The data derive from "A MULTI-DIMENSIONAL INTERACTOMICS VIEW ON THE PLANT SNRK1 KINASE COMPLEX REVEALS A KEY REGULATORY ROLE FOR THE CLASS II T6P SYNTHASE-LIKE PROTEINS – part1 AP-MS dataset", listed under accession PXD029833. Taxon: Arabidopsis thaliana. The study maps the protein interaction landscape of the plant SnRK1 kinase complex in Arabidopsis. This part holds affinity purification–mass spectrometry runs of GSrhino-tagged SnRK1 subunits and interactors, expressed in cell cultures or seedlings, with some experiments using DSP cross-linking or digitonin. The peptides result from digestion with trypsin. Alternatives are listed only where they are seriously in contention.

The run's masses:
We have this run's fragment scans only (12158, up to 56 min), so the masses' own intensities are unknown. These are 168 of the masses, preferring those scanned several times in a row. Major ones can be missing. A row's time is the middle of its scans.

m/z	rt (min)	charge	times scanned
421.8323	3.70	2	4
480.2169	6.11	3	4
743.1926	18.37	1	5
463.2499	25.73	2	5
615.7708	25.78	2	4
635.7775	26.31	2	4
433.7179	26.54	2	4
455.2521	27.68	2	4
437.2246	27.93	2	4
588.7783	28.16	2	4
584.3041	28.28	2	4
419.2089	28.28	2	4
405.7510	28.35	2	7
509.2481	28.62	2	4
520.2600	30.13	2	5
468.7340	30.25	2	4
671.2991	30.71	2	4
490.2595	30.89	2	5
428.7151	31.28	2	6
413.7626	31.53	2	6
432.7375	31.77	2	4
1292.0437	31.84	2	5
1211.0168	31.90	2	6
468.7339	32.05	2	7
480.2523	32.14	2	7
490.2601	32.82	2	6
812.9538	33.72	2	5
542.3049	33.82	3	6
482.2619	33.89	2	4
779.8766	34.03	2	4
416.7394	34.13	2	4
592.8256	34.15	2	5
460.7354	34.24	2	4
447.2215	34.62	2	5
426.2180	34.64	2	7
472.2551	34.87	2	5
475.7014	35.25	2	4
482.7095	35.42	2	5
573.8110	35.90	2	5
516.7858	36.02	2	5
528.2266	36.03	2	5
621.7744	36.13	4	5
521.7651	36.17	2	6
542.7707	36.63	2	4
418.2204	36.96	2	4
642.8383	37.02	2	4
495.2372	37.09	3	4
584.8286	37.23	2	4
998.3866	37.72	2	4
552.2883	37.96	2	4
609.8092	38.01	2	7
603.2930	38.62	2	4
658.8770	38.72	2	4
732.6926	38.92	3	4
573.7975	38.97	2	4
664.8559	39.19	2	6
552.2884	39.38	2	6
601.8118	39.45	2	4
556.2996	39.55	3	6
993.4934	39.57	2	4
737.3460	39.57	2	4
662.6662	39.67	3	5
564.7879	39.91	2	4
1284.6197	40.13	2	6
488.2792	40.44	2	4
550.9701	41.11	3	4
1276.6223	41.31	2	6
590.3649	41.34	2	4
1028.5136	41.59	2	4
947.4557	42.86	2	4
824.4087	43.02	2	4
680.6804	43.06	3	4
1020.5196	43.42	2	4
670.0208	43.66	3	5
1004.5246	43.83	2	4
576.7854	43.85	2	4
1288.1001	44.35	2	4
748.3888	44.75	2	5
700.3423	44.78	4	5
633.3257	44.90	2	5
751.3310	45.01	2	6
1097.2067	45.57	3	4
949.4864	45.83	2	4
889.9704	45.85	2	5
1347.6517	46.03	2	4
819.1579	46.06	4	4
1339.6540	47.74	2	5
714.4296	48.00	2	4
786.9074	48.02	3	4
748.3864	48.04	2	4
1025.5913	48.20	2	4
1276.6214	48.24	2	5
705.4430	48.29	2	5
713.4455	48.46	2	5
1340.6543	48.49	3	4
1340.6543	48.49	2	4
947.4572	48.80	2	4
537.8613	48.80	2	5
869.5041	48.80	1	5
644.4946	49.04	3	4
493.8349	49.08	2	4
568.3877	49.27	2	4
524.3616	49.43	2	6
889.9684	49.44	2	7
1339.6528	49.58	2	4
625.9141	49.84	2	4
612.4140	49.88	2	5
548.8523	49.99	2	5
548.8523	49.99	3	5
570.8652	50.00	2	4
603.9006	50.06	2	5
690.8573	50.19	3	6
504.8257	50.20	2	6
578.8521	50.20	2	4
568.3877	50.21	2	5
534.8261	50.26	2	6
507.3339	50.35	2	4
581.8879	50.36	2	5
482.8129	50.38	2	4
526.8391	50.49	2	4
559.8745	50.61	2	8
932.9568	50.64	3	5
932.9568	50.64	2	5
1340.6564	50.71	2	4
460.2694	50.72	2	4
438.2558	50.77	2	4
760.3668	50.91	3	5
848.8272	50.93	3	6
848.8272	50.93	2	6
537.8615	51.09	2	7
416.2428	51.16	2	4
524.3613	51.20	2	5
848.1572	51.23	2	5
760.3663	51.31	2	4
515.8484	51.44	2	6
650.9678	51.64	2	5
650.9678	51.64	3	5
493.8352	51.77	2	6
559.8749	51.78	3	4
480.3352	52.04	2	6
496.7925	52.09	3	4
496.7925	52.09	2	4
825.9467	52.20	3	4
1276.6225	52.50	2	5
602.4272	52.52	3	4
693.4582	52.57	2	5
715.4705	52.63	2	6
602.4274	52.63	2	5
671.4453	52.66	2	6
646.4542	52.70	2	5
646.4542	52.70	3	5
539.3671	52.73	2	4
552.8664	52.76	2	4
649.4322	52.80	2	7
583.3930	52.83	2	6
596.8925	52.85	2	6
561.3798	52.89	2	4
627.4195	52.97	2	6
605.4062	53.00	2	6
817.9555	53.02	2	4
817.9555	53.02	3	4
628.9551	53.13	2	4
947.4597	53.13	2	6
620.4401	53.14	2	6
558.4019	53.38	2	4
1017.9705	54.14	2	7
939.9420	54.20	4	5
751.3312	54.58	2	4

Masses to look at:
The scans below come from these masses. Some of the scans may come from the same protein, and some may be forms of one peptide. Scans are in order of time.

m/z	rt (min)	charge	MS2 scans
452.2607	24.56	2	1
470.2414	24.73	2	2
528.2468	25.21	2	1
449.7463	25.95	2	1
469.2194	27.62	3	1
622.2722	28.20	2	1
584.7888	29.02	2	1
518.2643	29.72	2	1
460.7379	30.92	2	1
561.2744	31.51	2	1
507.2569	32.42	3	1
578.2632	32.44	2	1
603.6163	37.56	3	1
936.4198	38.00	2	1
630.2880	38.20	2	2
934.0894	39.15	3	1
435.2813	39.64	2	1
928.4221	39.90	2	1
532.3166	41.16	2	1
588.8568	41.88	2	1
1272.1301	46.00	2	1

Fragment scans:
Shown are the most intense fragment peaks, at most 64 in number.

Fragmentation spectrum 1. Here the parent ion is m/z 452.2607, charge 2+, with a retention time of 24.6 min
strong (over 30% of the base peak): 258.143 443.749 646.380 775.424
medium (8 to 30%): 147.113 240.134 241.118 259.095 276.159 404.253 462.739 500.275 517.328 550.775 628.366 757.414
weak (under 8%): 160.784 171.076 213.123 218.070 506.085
Fragment matches:
y6	775.42
parent-17(2+)	443.75
y5	646.38
b2	258.14
y1	147.11
b6	757.41
b4	500.28
b5	628.37
y3	404.25
b2-18	240.13
internal EE	259.10
y4	517.33
b2-17	241.12
y2	276.16
Best match: KEELKEK - almost certain, 99%
Source protein: Heat shock protein 90-2 (HSP90-2, P55737) (or a close relative)

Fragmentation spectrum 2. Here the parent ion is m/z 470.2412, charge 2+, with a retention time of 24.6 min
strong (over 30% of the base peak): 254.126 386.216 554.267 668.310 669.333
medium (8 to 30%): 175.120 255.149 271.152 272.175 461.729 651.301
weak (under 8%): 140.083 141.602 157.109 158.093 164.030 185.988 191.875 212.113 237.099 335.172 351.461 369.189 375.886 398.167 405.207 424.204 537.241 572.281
Fragment matches:
y6	669.33
b5	554.27
y3	386.22
b2-17	254.13
b6	668.31
b2	271.15
parent-17(2+)	461.73
y2-17	255.15
y1	175.12
y2	272.18
y5	572.28
y3-17	369.19
internal PADN	398.17
y1-17	158.09
b5-17	537.24
y6(2+)	335.17
y1-18	157.11
Best match: NRPADNPR - almost certain, 99%
Source protein: Flowering time control protein FY (FY, Q6NLV4)

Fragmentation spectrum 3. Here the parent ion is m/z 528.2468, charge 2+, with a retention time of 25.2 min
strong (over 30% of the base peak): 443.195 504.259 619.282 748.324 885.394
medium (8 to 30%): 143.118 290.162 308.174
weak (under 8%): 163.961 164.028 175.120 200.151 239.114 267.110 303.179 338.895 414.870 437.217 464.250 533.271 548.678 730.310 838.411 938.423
Fragment matches:
y6	748.32
y7(2+)	443.20
y5	619.28
y4	504.26
y7	885.39
b3-18	290.16
b3	308.17
a2	143.12
y1	175.12
b4	437.22
internal HE	267.11
internal HE-28	239.11
y6-18	730.31
Best match: GIHEDSQNR - almost certain, 99%
Source protein: Heat shock protein 90-2 (HSP90-2, P55737) (or a close relative)

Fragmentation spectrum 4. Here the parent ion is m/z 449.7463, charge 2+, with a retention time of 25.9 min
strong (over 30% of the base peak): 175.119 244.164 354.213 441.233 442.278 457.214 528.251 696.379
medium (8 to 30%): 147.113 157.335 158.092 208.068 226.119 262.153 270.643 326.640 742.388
Fragment matches:
parent-17(2+)	441.23
y1	175.12
b5	528.25
y4	442.28
y3-17	354.21
b4	457.21
y7	742.39
y1-17	158.09
Best match: RGNEAPVR - more likely than not, 80% / anything else - less likely, 20%
Source protein: Protein ESSENTIAL FOR POTEXVIRUS ACCUMULATION 1 (EXA1, Q9FMM3), if the peptide is right

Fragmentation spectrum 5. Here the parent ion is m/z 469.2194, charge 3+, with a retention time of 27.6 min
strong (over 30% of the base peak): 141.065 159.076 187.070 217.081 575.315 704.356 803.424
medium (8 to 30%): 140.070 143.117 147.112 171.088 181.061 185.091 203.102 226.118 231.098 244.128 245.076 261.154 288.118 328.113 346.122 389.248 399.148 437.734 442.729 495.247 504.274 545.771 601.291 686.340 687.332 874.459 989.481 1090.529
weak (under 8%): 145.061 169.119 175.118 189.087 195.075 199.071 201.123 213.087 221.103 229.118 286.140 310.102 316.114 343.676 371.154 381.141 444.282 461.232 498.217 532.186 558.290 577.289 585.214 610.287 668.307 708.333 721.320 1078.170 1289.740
Fragment matches:
y6	704.36
b2	187.07
y7	803.42
internal TD	217.08
y5	575.32
a2	159.08
a3	288.12
y2	261.15
y6-18	686.34
y3	389.25
y8	874.46
internal DE	245.08
y9	989.48
internal DET-18	328.11
b4-18	399.15
y9(2+)	495.25
y10	1090.53
y4	504.27
y10(2+)	545.77
y2-17	244.13
y11-18(2+)	601.29
internal DET	346.12
internal ET	231.10
internal ET-28	203.10
y1	147.11
y8(2+)	437.73
y6-17	687.33
y11(2+)	610.29
internal TD-18	199.07
internal ET-18	213.09
b5	532.19
y6-18(2+)	343.68
b3	316.11
internal VE-28	201.12
b6-18	585.21
internal TD-28	189.09
internal VE	229.12
internal DAV	286.14
y5-17	558.29
Best match: ADETDAVEADKNK - almost certain, 99%
Source protein: CBF1-interacting co-repressor CIR N-terminal domain-containing protein (AN1_LOCUS10939, A0A654F1U4)

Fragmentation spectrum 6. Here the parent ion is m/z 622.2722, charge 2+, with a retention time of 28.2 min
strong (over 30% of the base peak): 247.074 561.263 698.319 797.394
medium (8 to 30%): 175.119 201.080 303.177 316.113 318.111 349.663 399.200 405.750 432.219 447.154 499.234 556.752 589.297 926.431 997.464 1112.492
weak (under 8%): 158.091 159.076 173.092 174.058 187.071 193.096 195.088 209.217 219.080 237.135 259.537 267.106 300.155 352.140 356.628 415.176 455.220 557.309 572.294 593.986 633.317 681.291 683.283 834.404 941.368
Fragment matches:
y5	698.32
y4	561.26
y6	797.39
b2	247.07
b3	318.11
b4	447.15
y8(2+)	499.23
y7	926.43
y2	303.18
y9	1112.49
y3	432.22
y1	175.12
y8	997.46
y9(2+)	556.75
internal DAE	316.11
y5(2+)	349.66
y6(2+)	399.20
y5-17	681.29
b8	941.37
internal VH	237.14
a2	219.08
internal DA-28	159.08
b6	683.28
internal DA	187.07
internal AEV	300.16
y1-17	158.09
Best match: MDAEVHEEQR - almost certain, 99%
Source protein: CBF1-interacting co-repressor CIR N-terminal domain-containing protein (AN1_LOCUS10939, A0A654F1U4)

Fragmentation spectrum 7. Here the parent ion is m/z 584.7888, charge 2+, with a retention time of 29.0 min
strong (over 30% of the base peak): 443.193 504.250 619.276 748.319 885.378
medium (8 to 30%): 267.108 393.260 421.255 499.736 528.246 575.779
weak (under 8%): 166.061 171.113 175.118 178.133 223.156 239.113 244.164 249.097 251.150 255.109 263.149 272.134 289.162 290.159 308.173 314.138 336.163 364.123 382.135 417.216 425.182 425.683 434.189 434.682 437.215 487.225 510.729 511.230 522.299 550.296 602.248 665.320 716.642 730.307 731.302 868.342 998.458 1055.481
Against scan 3, this peptide measures about 113.08 Da heavier. Recurring here: scan 3's y1, y4, y5, y6, y7 and y7(2+). Shifted by that mass: that scan's b3 to 421.26 (b4 here), b4 to 550.30 (b5 here).
Fragment matches:
y7(2+)	443.19
y6	748.32
y7	885.38
y5	619.28
y4	504.25
y9(2+)	528.25
a4	393.26
b4	421.26
parent-18(2+)	575.78
internal HE	267.11
y8(2+)	499.74
y6-18	730.31
y1	175.12
b5	550.30
internal IH	251.15
b6	665.32
internal HE-28	239.11
y9	1055.48
y7-17(2+)	434.68
internal HED	382.14
y2-17	272.13
b2	171.11
internal HE-18	249.10
y8	998.46
internal GIH	308.17
y2	289.16
internal GIHE	437.22
y7-18(2+)	434.19
y7-17	868.34
y3	417.22
y4-17	487.23
y5-17	602.25
internal HED-18	364.12
a5	522.30
internal IH-28	223.16
Best match: LGIHEDSQNR - almost certain, 99%
Source protein: Heat shock protein 90-2 (HSP90-2, P55737) (or a close relative)

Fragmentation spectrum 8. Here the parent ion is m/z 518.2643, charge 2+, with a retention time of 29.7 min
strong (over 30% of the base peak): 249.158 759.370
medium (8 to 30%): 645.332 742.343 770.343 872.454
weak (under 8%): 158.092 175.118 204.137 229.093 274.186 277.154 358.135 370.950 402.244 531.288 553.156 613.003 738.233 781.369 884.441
Fragment matches:
y6	759.37
a2	249.16
y6-17	742.34
y7	872.45
y5	645.33
y4	531.29
y1	175.12
y3	402.24
b2	277.15
internal NNE	358.14
y2	274.19
internal NN	229.09
y1-17	158.09
Best match: YINNEQVR - almost certain, 99%

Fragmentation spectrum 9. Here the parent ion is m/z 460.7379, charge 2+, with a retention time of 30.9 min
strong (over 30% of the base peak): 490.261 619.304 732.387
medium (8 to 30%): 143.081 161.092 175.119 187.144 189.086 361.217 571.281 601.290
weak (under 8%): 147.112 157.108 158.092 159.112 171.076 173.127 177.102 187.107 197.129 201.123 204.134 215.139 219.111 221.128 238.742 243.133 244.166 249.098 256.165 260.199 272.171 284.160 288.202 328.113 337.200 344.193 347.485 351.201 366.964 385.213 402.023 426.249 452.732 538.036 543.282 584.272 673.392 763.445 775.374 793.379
Fragment matches:
y5	619.30
y6	732.39
y4	490.26
y1	175.12
y3	361.22
y5-18	601.29
internal TI-28	187.14
a2	161.09
b2	189.09
b2-18	171.08
internal TI	215.14
y1-17	158.09
internal IE	243.13
internal SV	187.11
b3-18	284.16
internal SV-28	159.11
y3-17	344.19
internal TI-18	197.13
y1-18	157.11
Best match: STIEESVR - almost certain, 99%
Source protein: CBF1-interacting co-repressor CIR N-terminal domain-containing protein (AN1_LOCUS10939, A0A654F1U4)

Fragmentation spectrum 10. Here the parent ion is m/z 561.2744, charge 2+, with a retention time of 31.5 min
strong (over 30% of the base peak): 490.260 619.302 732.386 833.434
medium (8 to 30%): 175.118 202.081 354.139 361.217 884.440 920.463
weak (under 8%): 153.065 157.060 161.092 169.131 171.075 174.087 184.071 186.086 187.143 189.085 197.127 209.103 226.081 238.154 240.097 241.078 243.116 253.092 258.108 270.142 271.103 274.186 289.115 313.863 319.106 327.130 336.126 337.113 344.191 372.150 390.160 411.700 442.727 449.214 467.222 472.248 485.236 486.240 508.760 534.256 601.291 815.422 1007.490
Against scan 9, the neutral mass is about 201.07 Da heavier. Recurring here: that scan's y1, y3, y4, y5 and y6. Moved by the same mass: scan 9's b2 to 390.16 (b5 here).
Fragment matches:
y5	619.30
y6	732.39
y7	833.43
y4	490.26
y8	920.46
y3	361.22
y1	175.12
b3	202.08
y5-18	601.29
b3-18	184.07
b4-18	271.10
b5-18	372.15
y7-18	815.42
internal ST-18	171.08
y2	274.19
y9	1007.49
b5	390.16
b6-18	485.24
y4-18	472.25
a3	174.09
b4	289.12
internal ST	189.09
y3-17	344.19
internal ST-28	161.09
Best match: GGSSTIEESVR - almost certain, 99%
Source protein: CBF1-interacting co-repressor CIR N-terminal domain-containing protein (AN1_LOCUS10939, A0A654F1U4)

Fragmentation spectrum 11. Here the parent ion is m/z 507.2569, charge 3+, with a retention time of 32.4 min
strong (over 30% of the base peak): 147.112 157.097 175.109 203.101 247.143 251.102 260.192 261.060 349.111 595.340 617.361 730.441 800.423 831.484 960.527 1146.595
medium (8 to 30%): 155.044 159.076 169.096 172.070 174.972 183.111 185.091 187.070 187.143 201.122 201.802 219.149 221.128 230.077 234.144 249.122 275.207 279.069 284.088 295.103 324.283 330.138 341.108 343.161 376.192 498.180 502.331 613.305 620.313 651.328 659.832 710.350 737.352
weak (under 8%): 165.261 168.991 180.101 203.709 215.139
Fragment matches:
y7	831.48
y5	617.36
a2	175.11
y6	730.44
y8	960.53
y1	147.11
b2	203.10
y10	1146.60
internal LDN	343.16
y4	502.33
y2	275.21
b2-18	185.09
internal TGNG	330.14
Best match: TTGNGEETLDNLKK - almost certain, 99%
Source protein: Protein ESSENTIAL FOR POTEXVIRUS ACCUMULATION 1 (EXA1, Q9FMM3)

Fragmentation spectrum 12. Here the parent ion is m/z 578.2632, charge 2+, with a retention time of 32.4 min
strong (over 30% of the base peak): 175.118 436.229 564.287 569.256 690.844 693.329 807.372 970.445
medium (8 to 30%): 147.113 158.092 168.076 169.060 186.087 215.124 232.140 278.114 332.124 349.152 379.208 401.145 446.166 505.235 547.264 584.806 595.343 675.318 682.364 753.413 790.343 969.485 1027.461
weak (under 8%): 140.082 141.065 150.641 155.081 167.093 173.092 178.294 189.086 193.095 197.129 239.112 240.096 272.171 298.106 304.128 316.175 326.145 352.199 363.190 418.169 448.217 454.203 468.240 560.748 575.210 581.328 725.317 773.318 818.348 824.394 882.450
Fragment matches:
parent-18(2+)	569.26
y4	436.23
y7	807.37
y6	693.33
y5	564.29
y1	175.12
b2-18	168.08
y9	1027.46
y2	232.14
y6-18	675.32
y5-17	547.26
b2	186.09
y3	379.21
b3-17	332.12
b4-17	446.17
a2	158.09
b2-17	169.06
b3	349.15
internal YN	278.11
y7-17	790.34
b5-17	575.21
Best match: QGYNEQGFGR - almost certain, 99%
Source protein: Flowering time control protein FY (FY, Q6NLV4)

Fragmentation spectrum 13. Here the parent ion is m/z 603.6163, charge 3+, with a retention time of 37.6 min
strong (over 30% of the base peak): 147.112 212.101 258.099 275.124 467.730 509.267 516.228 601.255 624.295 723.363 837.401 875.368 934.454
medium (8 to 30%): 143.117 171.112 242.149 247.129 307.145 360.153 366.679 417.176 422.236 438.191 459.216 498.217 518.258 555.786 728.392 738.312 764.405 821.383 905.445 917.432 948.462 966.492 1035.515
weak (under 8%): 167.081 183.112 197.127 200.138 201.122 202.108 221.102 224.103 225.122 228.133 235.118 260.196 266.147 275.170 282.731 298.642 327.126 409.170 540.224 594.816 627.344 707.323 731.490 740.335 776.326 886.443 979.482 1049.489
Fragment matches:
y9	934.45
b2	275.12
b5	516.23
y6	624.30
y8	837.40
b8	875.37
y9(2+)	467.73
internal PSGPFD	601.26
y5	509.27
y7	723.36
internal PN	212.10
y1	147.11
internal PFD	360.15
b5-18	498.22
y9-17	917.43
internal GPFD	417.18
b6(2+)	307.15
b8(2+)	438.19
b4	459.22
y4	422.24
a2	247.13
y3	275.17
b4-18(2+)	221.10
y10	1049.49
y2-17	201.12
y2-18	200.14
internal HP	235.12
internal DPN	327.13
Best match: HHPSGPFDPNVDSFGAK - almost certain, 99%
Source protein: Flowering time control protein FY (FY, Q6NLV4)

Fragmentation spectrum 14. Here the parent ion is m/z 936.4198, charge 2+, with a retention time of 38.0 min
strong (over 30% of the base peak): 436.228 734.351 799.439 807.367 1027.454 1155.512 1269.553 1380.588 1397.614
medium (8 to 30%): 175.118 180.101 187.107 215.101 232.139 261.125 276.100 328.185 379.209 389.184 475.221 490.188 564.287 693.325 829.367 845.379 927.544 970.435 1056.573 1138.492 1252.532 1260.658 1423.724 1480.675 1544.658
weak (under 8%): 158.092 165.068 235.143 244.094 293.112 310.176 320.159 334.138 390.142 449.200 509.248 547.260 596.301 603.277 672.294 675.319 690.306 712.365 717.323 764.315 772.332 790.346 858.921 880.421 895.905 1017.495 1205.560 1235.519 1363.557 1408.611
Compared with scan 12, this peptide measures about 716.31 Da heavier. Recurring here: that scan's y1, y2, y3, y4, y5, y6, y7 and y9.
Fragment matches:
y9	1027.45
y11	1269.55
y12	1397.61
y7	807.37
y4	436.23
y10	1155.51
y12-17	1380.59
y2	232.14
b3	328.19
y5	564.29
b2	215.10
y8	970.44
y13	1544.66
y10-17	1138.49
y6	693.33
a2	187.11
b4	475.22
y11-17	1252.53
internal LM[+15.9949]	261.13
internal M[+15.9949]Q	276.10
y3	379.21
y14(2+)	829.37
internal LM[+15.9949]Q	389.18
y1	175.12
b7	845.38
b6	717.32
internal NE	244.09
b5	603.28
y12-18(2+)	690.31
internal M[+15.9949]QN	390.14
y5-17	547.26
y6-18	675.32
y7-17	790.35
b3-18	310.18
y13-17(2+)	764.32
y1-17	158.09
Best match: DVLM[+15.9949]QNQGYNEQGFGR - almost certain, 99%
Source protein: Flowering time control protein FY (FY, Q6NLV4)
Probable second peptide in the scan: GVYEYGFEKPSAIQQR, charge 2, m/z 936.47; its peaks: b3 320.16, b4 449.20, y7 799.44, y9 1056.57, y11 1260.66, y12 1423.72

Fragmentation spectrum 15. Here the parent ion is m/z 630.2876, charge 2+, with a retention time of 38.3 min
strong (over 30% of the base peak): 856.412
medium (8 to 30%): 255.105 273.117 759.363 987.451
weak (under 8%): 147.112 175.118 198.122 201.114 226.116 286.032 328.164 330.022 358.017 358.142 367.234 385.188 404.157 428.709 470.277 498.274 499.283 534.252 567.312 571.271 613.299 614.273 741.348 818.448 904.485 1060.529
Fragment matches:
y7	856.41
b3	273.12
y8	987.45
y6	759.36
b3-18	255.11
y5-17	614.27
internal PQ	226.12
y4	534.25
y7(2+)	428.71
b4	404.16
internal PQ-28	198.12
y1	175.12
Best match: GSQMPQPPMMR - almost certain, 99%
Source protein: Flowering time control protein FY (FY, Q6NLV4)

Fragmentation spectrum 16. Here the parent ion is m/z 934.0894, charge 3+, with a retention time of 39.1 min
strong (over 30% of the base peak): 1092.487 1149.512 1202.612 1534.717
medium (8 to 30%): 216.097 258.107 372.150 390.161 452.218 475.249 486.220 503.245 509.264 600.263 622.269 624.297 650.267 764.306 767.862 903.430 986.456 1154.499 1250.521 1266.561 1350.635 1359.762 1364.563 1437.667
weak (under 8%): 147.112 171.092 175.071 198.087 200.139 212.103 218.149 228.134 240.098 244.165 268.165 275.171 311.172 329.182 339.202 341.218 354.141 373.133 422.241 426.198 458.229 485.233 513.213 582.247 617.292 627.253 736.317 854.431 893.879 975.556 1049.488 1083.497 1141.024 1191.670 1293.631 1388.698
Compared with scan 13, the neutral mass is about 991.42 Da heavier. Shared peaks include scan 13's y1, y3, y4, y5, y6 and y10. Shifted by that mass: scan 13's b2 to 1266.56 (b11 here).
Fragment matches:
y20(2+)	1092.49
y21(2+)	1149.51
y15	1534.72
internal PDYHH	650.27
b4	390.16
internal TN	216.10
b5	503.25
y5	509.26
b4-18	372.15
y18(2+)	986.46
y15(2+)	767.86
a5	475.25
b6-17	600.26
b3-18	258.11
b11	1266.56
y13	1350.64
b5-17	486.22
y14	1437.67
y6	624.30
y3	275.17
y10	1049.49
y4	422.24
y2-18	200.14
b2	175.07
y20-18(2+)	1083.50
b5-18	485.23
internal PDYH	513.21
internal NP	212.10
internal DPNV	426.20
b6	617.29
internal TN-18	198.09
y1	147.11
internal NI	228.13
internal TNI	329.18
internal PNV	311.17
y2	218.15
b4-17	373.13
Best match: SSTNINPDYHHPSGPFDPNVDSFGAK - almost certain, 99%
Source protein: Flowering time control protein FY (FY, Q6NLV4)

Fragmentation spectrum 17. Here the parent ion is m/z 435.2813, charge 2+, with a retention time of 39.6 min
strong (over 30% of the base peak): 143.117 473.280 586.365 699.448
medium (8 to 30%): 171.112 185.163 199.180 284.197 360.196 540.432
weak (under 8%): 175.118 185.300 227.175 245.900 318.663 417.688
Fragment matches:
y6	699.45
y5	586.37
y4	473.28
a2	143.12
b2	171.11
b3	284.20
y3	360.20
internal IL-28	199.18
internal IL	227.18
y1	175.12
Best match: AVILLQGR - almost certain, 99%
Source protein: Large ribosomal subunit protein eL27x (RPL27C, P51419) (or a close relative)

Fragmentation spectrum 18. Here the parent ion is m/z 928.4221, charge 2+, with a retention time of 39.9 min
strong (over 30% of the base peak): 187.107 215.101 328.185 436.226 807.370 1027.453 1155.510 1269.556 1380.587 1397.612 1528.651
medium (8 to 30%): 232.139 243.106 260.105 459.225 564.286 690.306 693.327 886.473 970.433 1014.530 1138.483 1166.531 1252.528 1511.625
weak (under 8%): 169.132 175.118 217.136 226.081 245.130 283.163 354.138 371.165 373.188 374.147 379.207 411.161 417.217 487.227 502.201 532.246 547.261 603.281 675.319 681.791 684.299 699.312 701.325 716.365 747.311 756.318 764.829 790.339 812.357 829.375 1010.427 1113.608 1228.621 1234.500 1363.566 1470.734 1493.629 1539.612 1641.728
Against scan 14, the neutral mass is about 16.00 Da lighter. Recurring here: that scan's y5, y6, y7, y8, y9, y10, y11 and y12. Shifted by that mass: that scan's b4 to 459.23, b6 to 701.33, b7 to 829.38, y13 to 1528.65.
Fragment matches:
y11	1269.56
y9	1027.45
y12	1397.61
b3	328.19
b2	215.10
y10	1155.51
y13	1528.65
y7	807.37
y12-17	1380.59
y4	436.23
a2	187.11
y5	564.29
y8	970.43
y2	232.14
y11-17	1252.53
y10-17	1138.48
y6	693.33
y12-18(2+)	690.31
b4	459.23
internal MQ	260.11
y13-17	1511.63
internal QN	243.11
y3	379.21
internal LM-28	217.14
y9-17	1010.43
y5-17	547.26
y14	1641.73
internal LMQ	373.19
internal MQN	374.15
b6	701.33
y13-17(2+)	756.32
y7-17	790.34
y1	175.12
internal LM	245.13
y12(2+)	699.31
b7	829.38
b7-17	812.36
y6-18	675.32
internal QNQ	371.17
internal MQNQ	502.20
y13(2+)	764.83
internal LMQN	487.23
b6-17	684.30
Best match: DVLMQNQGYNEQGFGR - almost certain, 99%
Source protein: Flowering time control protein FY (FY, Q6NLV4)
Probable second peptide in the scan: LAAQNQDVQGLLADNQR, charge 2, m/z 927.48; its peaks: y3 417.22, y4 532.25, y5 603.28, y6 716.37, y8 886.47, y9 1014.53, y11 1228.62

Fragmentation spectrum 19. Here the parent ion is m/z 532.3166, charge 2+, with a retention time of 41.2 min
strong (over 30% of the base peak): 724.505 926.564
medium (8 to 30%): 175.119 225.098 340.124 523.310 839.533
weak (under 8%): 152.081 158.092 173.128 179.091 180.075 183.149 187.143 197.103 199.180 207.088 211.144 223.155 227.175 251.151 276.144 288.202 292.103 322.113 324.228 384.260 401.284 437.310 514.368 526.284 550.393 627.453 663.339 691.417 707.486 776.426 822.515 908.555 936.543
Fragment matches:
y6	724.51
y8	926.56
y7	839.53
b2	225.10
parent-18(2+)	523.31
b3	340.12
y1	175.12
b3-18	322.11
a2	197.10
internal PLL	324.23
internal PL	211.14
internal PLLL	437.31
internal PL-28	183.15
y5	627.45
y3-17	384.26
b7	776.43
b2-18	207.09
y6-17	707.49
b6	663.34
internal LL	227.18
y3	401.28
internal LL-28	199.18
y8-18	908.56
y4	514.37
y2	288.20
internal PLLLI	550.39
y1-17	158.09
Best match: HSDPLLLIR - almost certain, 99%
Source protein: CBF1-interacting co-repressor CIR N-terminal domain-containing protein (AN1_LOCUS10939, A0A654F1U4)

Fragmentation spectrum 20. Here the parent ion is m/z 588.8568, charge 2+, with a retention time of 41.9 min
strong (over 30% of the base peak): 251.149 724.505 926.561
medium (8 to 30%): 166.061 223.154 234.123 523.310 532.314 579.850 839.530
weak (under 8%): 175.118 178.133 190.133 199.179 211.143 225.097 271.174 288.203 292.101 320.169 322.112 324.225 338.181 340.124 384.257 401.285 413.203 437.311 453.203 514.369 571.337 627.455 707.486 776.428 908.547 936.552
Relative to scan 19, the neutral mass is about 113.08 Da heavier. Shared peaks include that scan's y1, y2, y3, y4, y5, y6, y7 and y8. Shifted by that mass: that scan's b2 to 338.18 (b3 here), b3 to 453.20 (b4 here), b6 to 776.43 (b7 here).
Fragment matches:
y6	724.51
y8	926.56
b2	251.15
y9(2+)	532.31
y7	839.53
a2	223.15
y9-18(2+)	523.31
parent-18(2+)	579.85
y1	175.12
b3	338.18
internal HSD	340.12
internal HS	225.10
b4	453.20
y8-18	908.55
internal PLL	324.23
internal HSD-18	322.11
y2-17	271.17
y3	401.29
b3-18	320.17
internal SDPL	413.20
internal PL	211.14
y3-17	384.26
y5	627.46
internal PLLL	437.31
y4	514.37
y2	288.20
b7	776.43
Best match: LHSDPLLLIR - almost certain, 99%
Source protein: CBF1-interacting co-repressor CIR N-terminal domain-containing protein (AN1_LOCUS10939, A0A654F1U4)

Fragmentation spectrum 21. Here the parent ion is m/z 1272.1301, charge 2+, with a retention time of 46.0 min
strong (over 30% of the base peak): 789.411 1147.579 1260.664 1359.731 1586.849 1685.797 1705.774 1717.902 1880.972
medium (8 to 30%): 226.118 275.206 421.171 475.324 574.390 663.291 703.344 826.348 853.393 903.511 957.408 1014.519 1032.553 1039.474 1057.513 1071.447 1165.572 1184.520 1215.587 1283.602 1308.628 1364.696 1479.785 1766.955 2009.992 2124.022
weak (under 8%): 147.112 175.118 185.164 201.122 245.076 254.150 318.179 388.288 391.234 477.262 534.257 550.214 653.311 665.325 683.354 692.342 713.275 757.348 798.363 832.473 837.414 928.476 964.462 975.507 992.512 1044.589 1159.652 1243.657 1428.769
Fragment matches:
y11	1260.66
y12	1359.73
y14	1586.85
y15	1717.90
y10	1147.58
y16	1880.97
y4	475.32
b9	1071.45
y9	1032.55
b10	1184.52
y2	275.21
y8	903.51
internal TGFD	421.17
b7	826.35
y17	2009.99
y5	574.39
b6	663.29
b11	1283.60
y21(2+)	1215.59
b8	957.41
y7	832.47
b3-18	254.15
internal SI	201.12
internal DE	245.08
b5	534.26
a7	798.36
y1	147.11
y3	388.29
y11-17	1243.66
Best match: ITGFDEYMNLVLDEAEEVSIKK - almost certain, 99%
Source protein: Small nuclear ribonucleoprotein E (PCP, Q9ZV45)

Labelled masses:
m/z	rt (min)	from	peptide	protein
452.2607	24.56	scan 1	KEELKEK	HSP90-2 (or a close relative)
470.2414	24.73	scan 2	NRPADNPR	FY
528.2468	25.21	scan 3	GIHEDSQNR	HSP90-2 (or a close relative)
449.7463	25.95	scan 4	RGNEAPVR (uncertain)	EXA1, if the peptide is right
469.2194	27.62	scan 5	ADETDAVEADKNK	CBF1-interacting co-repressor CIR N-terminal domain-containing protein (A0A654F1U4)
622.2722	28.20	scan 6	MDAEVHEEQR	CBF1-interacting co-repressor CIR N-terminal domain-containing protein (A0A654F1U4)
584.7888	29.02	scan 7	LGIHEDSQNR	HSP90-2 (or a close relative)
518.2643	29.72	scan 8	YINNEQVR	-
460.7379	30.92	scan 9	STIEESVR	CBF1-interacting co-repressor CIR N-terminal domain-containing protein (A0A654F1U4)
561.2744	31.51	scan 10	GGSSTIEESVR	CBF1-interacting co-repressor CIR N-terminal domain-containing protein (A0A654F1U4)
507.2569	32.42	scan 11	TTGNGEETLDNLKK	EXA1
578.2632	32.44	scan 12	QGYNEQGFGR	FY
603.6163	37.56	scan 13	HHPSGPFDPNVDSFGAK	FY
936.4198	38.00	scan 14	DVLM[+15.9949]QNQGYNEQGFGR	FY
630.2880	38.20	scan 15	GSQMPQPPMMR	FY
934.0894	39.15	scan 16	SSTNINPDYHHPSGPFDPNVDSFGAK	FY
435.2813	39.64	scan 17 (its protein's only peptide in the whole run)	AVILLQGR	RPL27C (or a close relative) (rests on one peptide)
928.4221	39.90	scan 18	DVLMQNQGYNEQGFGR	FY
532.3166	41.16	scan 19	HSDPLLLIR	CBF1-interacting co-repressor CIR N-terminal domain-containing protein (A0A654F1U4)
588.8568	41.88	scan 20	LHSDPLLLIR	CBF1-interacting co-repressor CIR N-terminal domain-containing protein (A0A654F1U4)
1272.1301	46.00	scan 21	ITGFDEYMNLVLDEAEEVSIKK	PCP

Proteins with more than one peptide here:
- Scans 1, 3 and 7: 3 peptides of Heat shock protein 90-2 (HSP90-2, P55737). These scans cover residues 418-427 and 532-538 of its 699 residues. Each could also come from a close relative.
- Scans 2, 12, 13, 14, 15, 16 and 18: 6 peptides of Flowering time control protein FY (FY, Q6NLV4). These scans cover residues 10-20, 25-50 and 407-430 of its 647 residues.
- Scans 5, 6, 9, 10, 19 and 20: 6 peptides of CBF1-interacting co-repressor CIR N-terminal domain-containing protein (AN1_LOCUS10939, A0A654F1U4). These scans cover residues 133-142, 415-424, 431-443 and 464-474 of its 493 residues.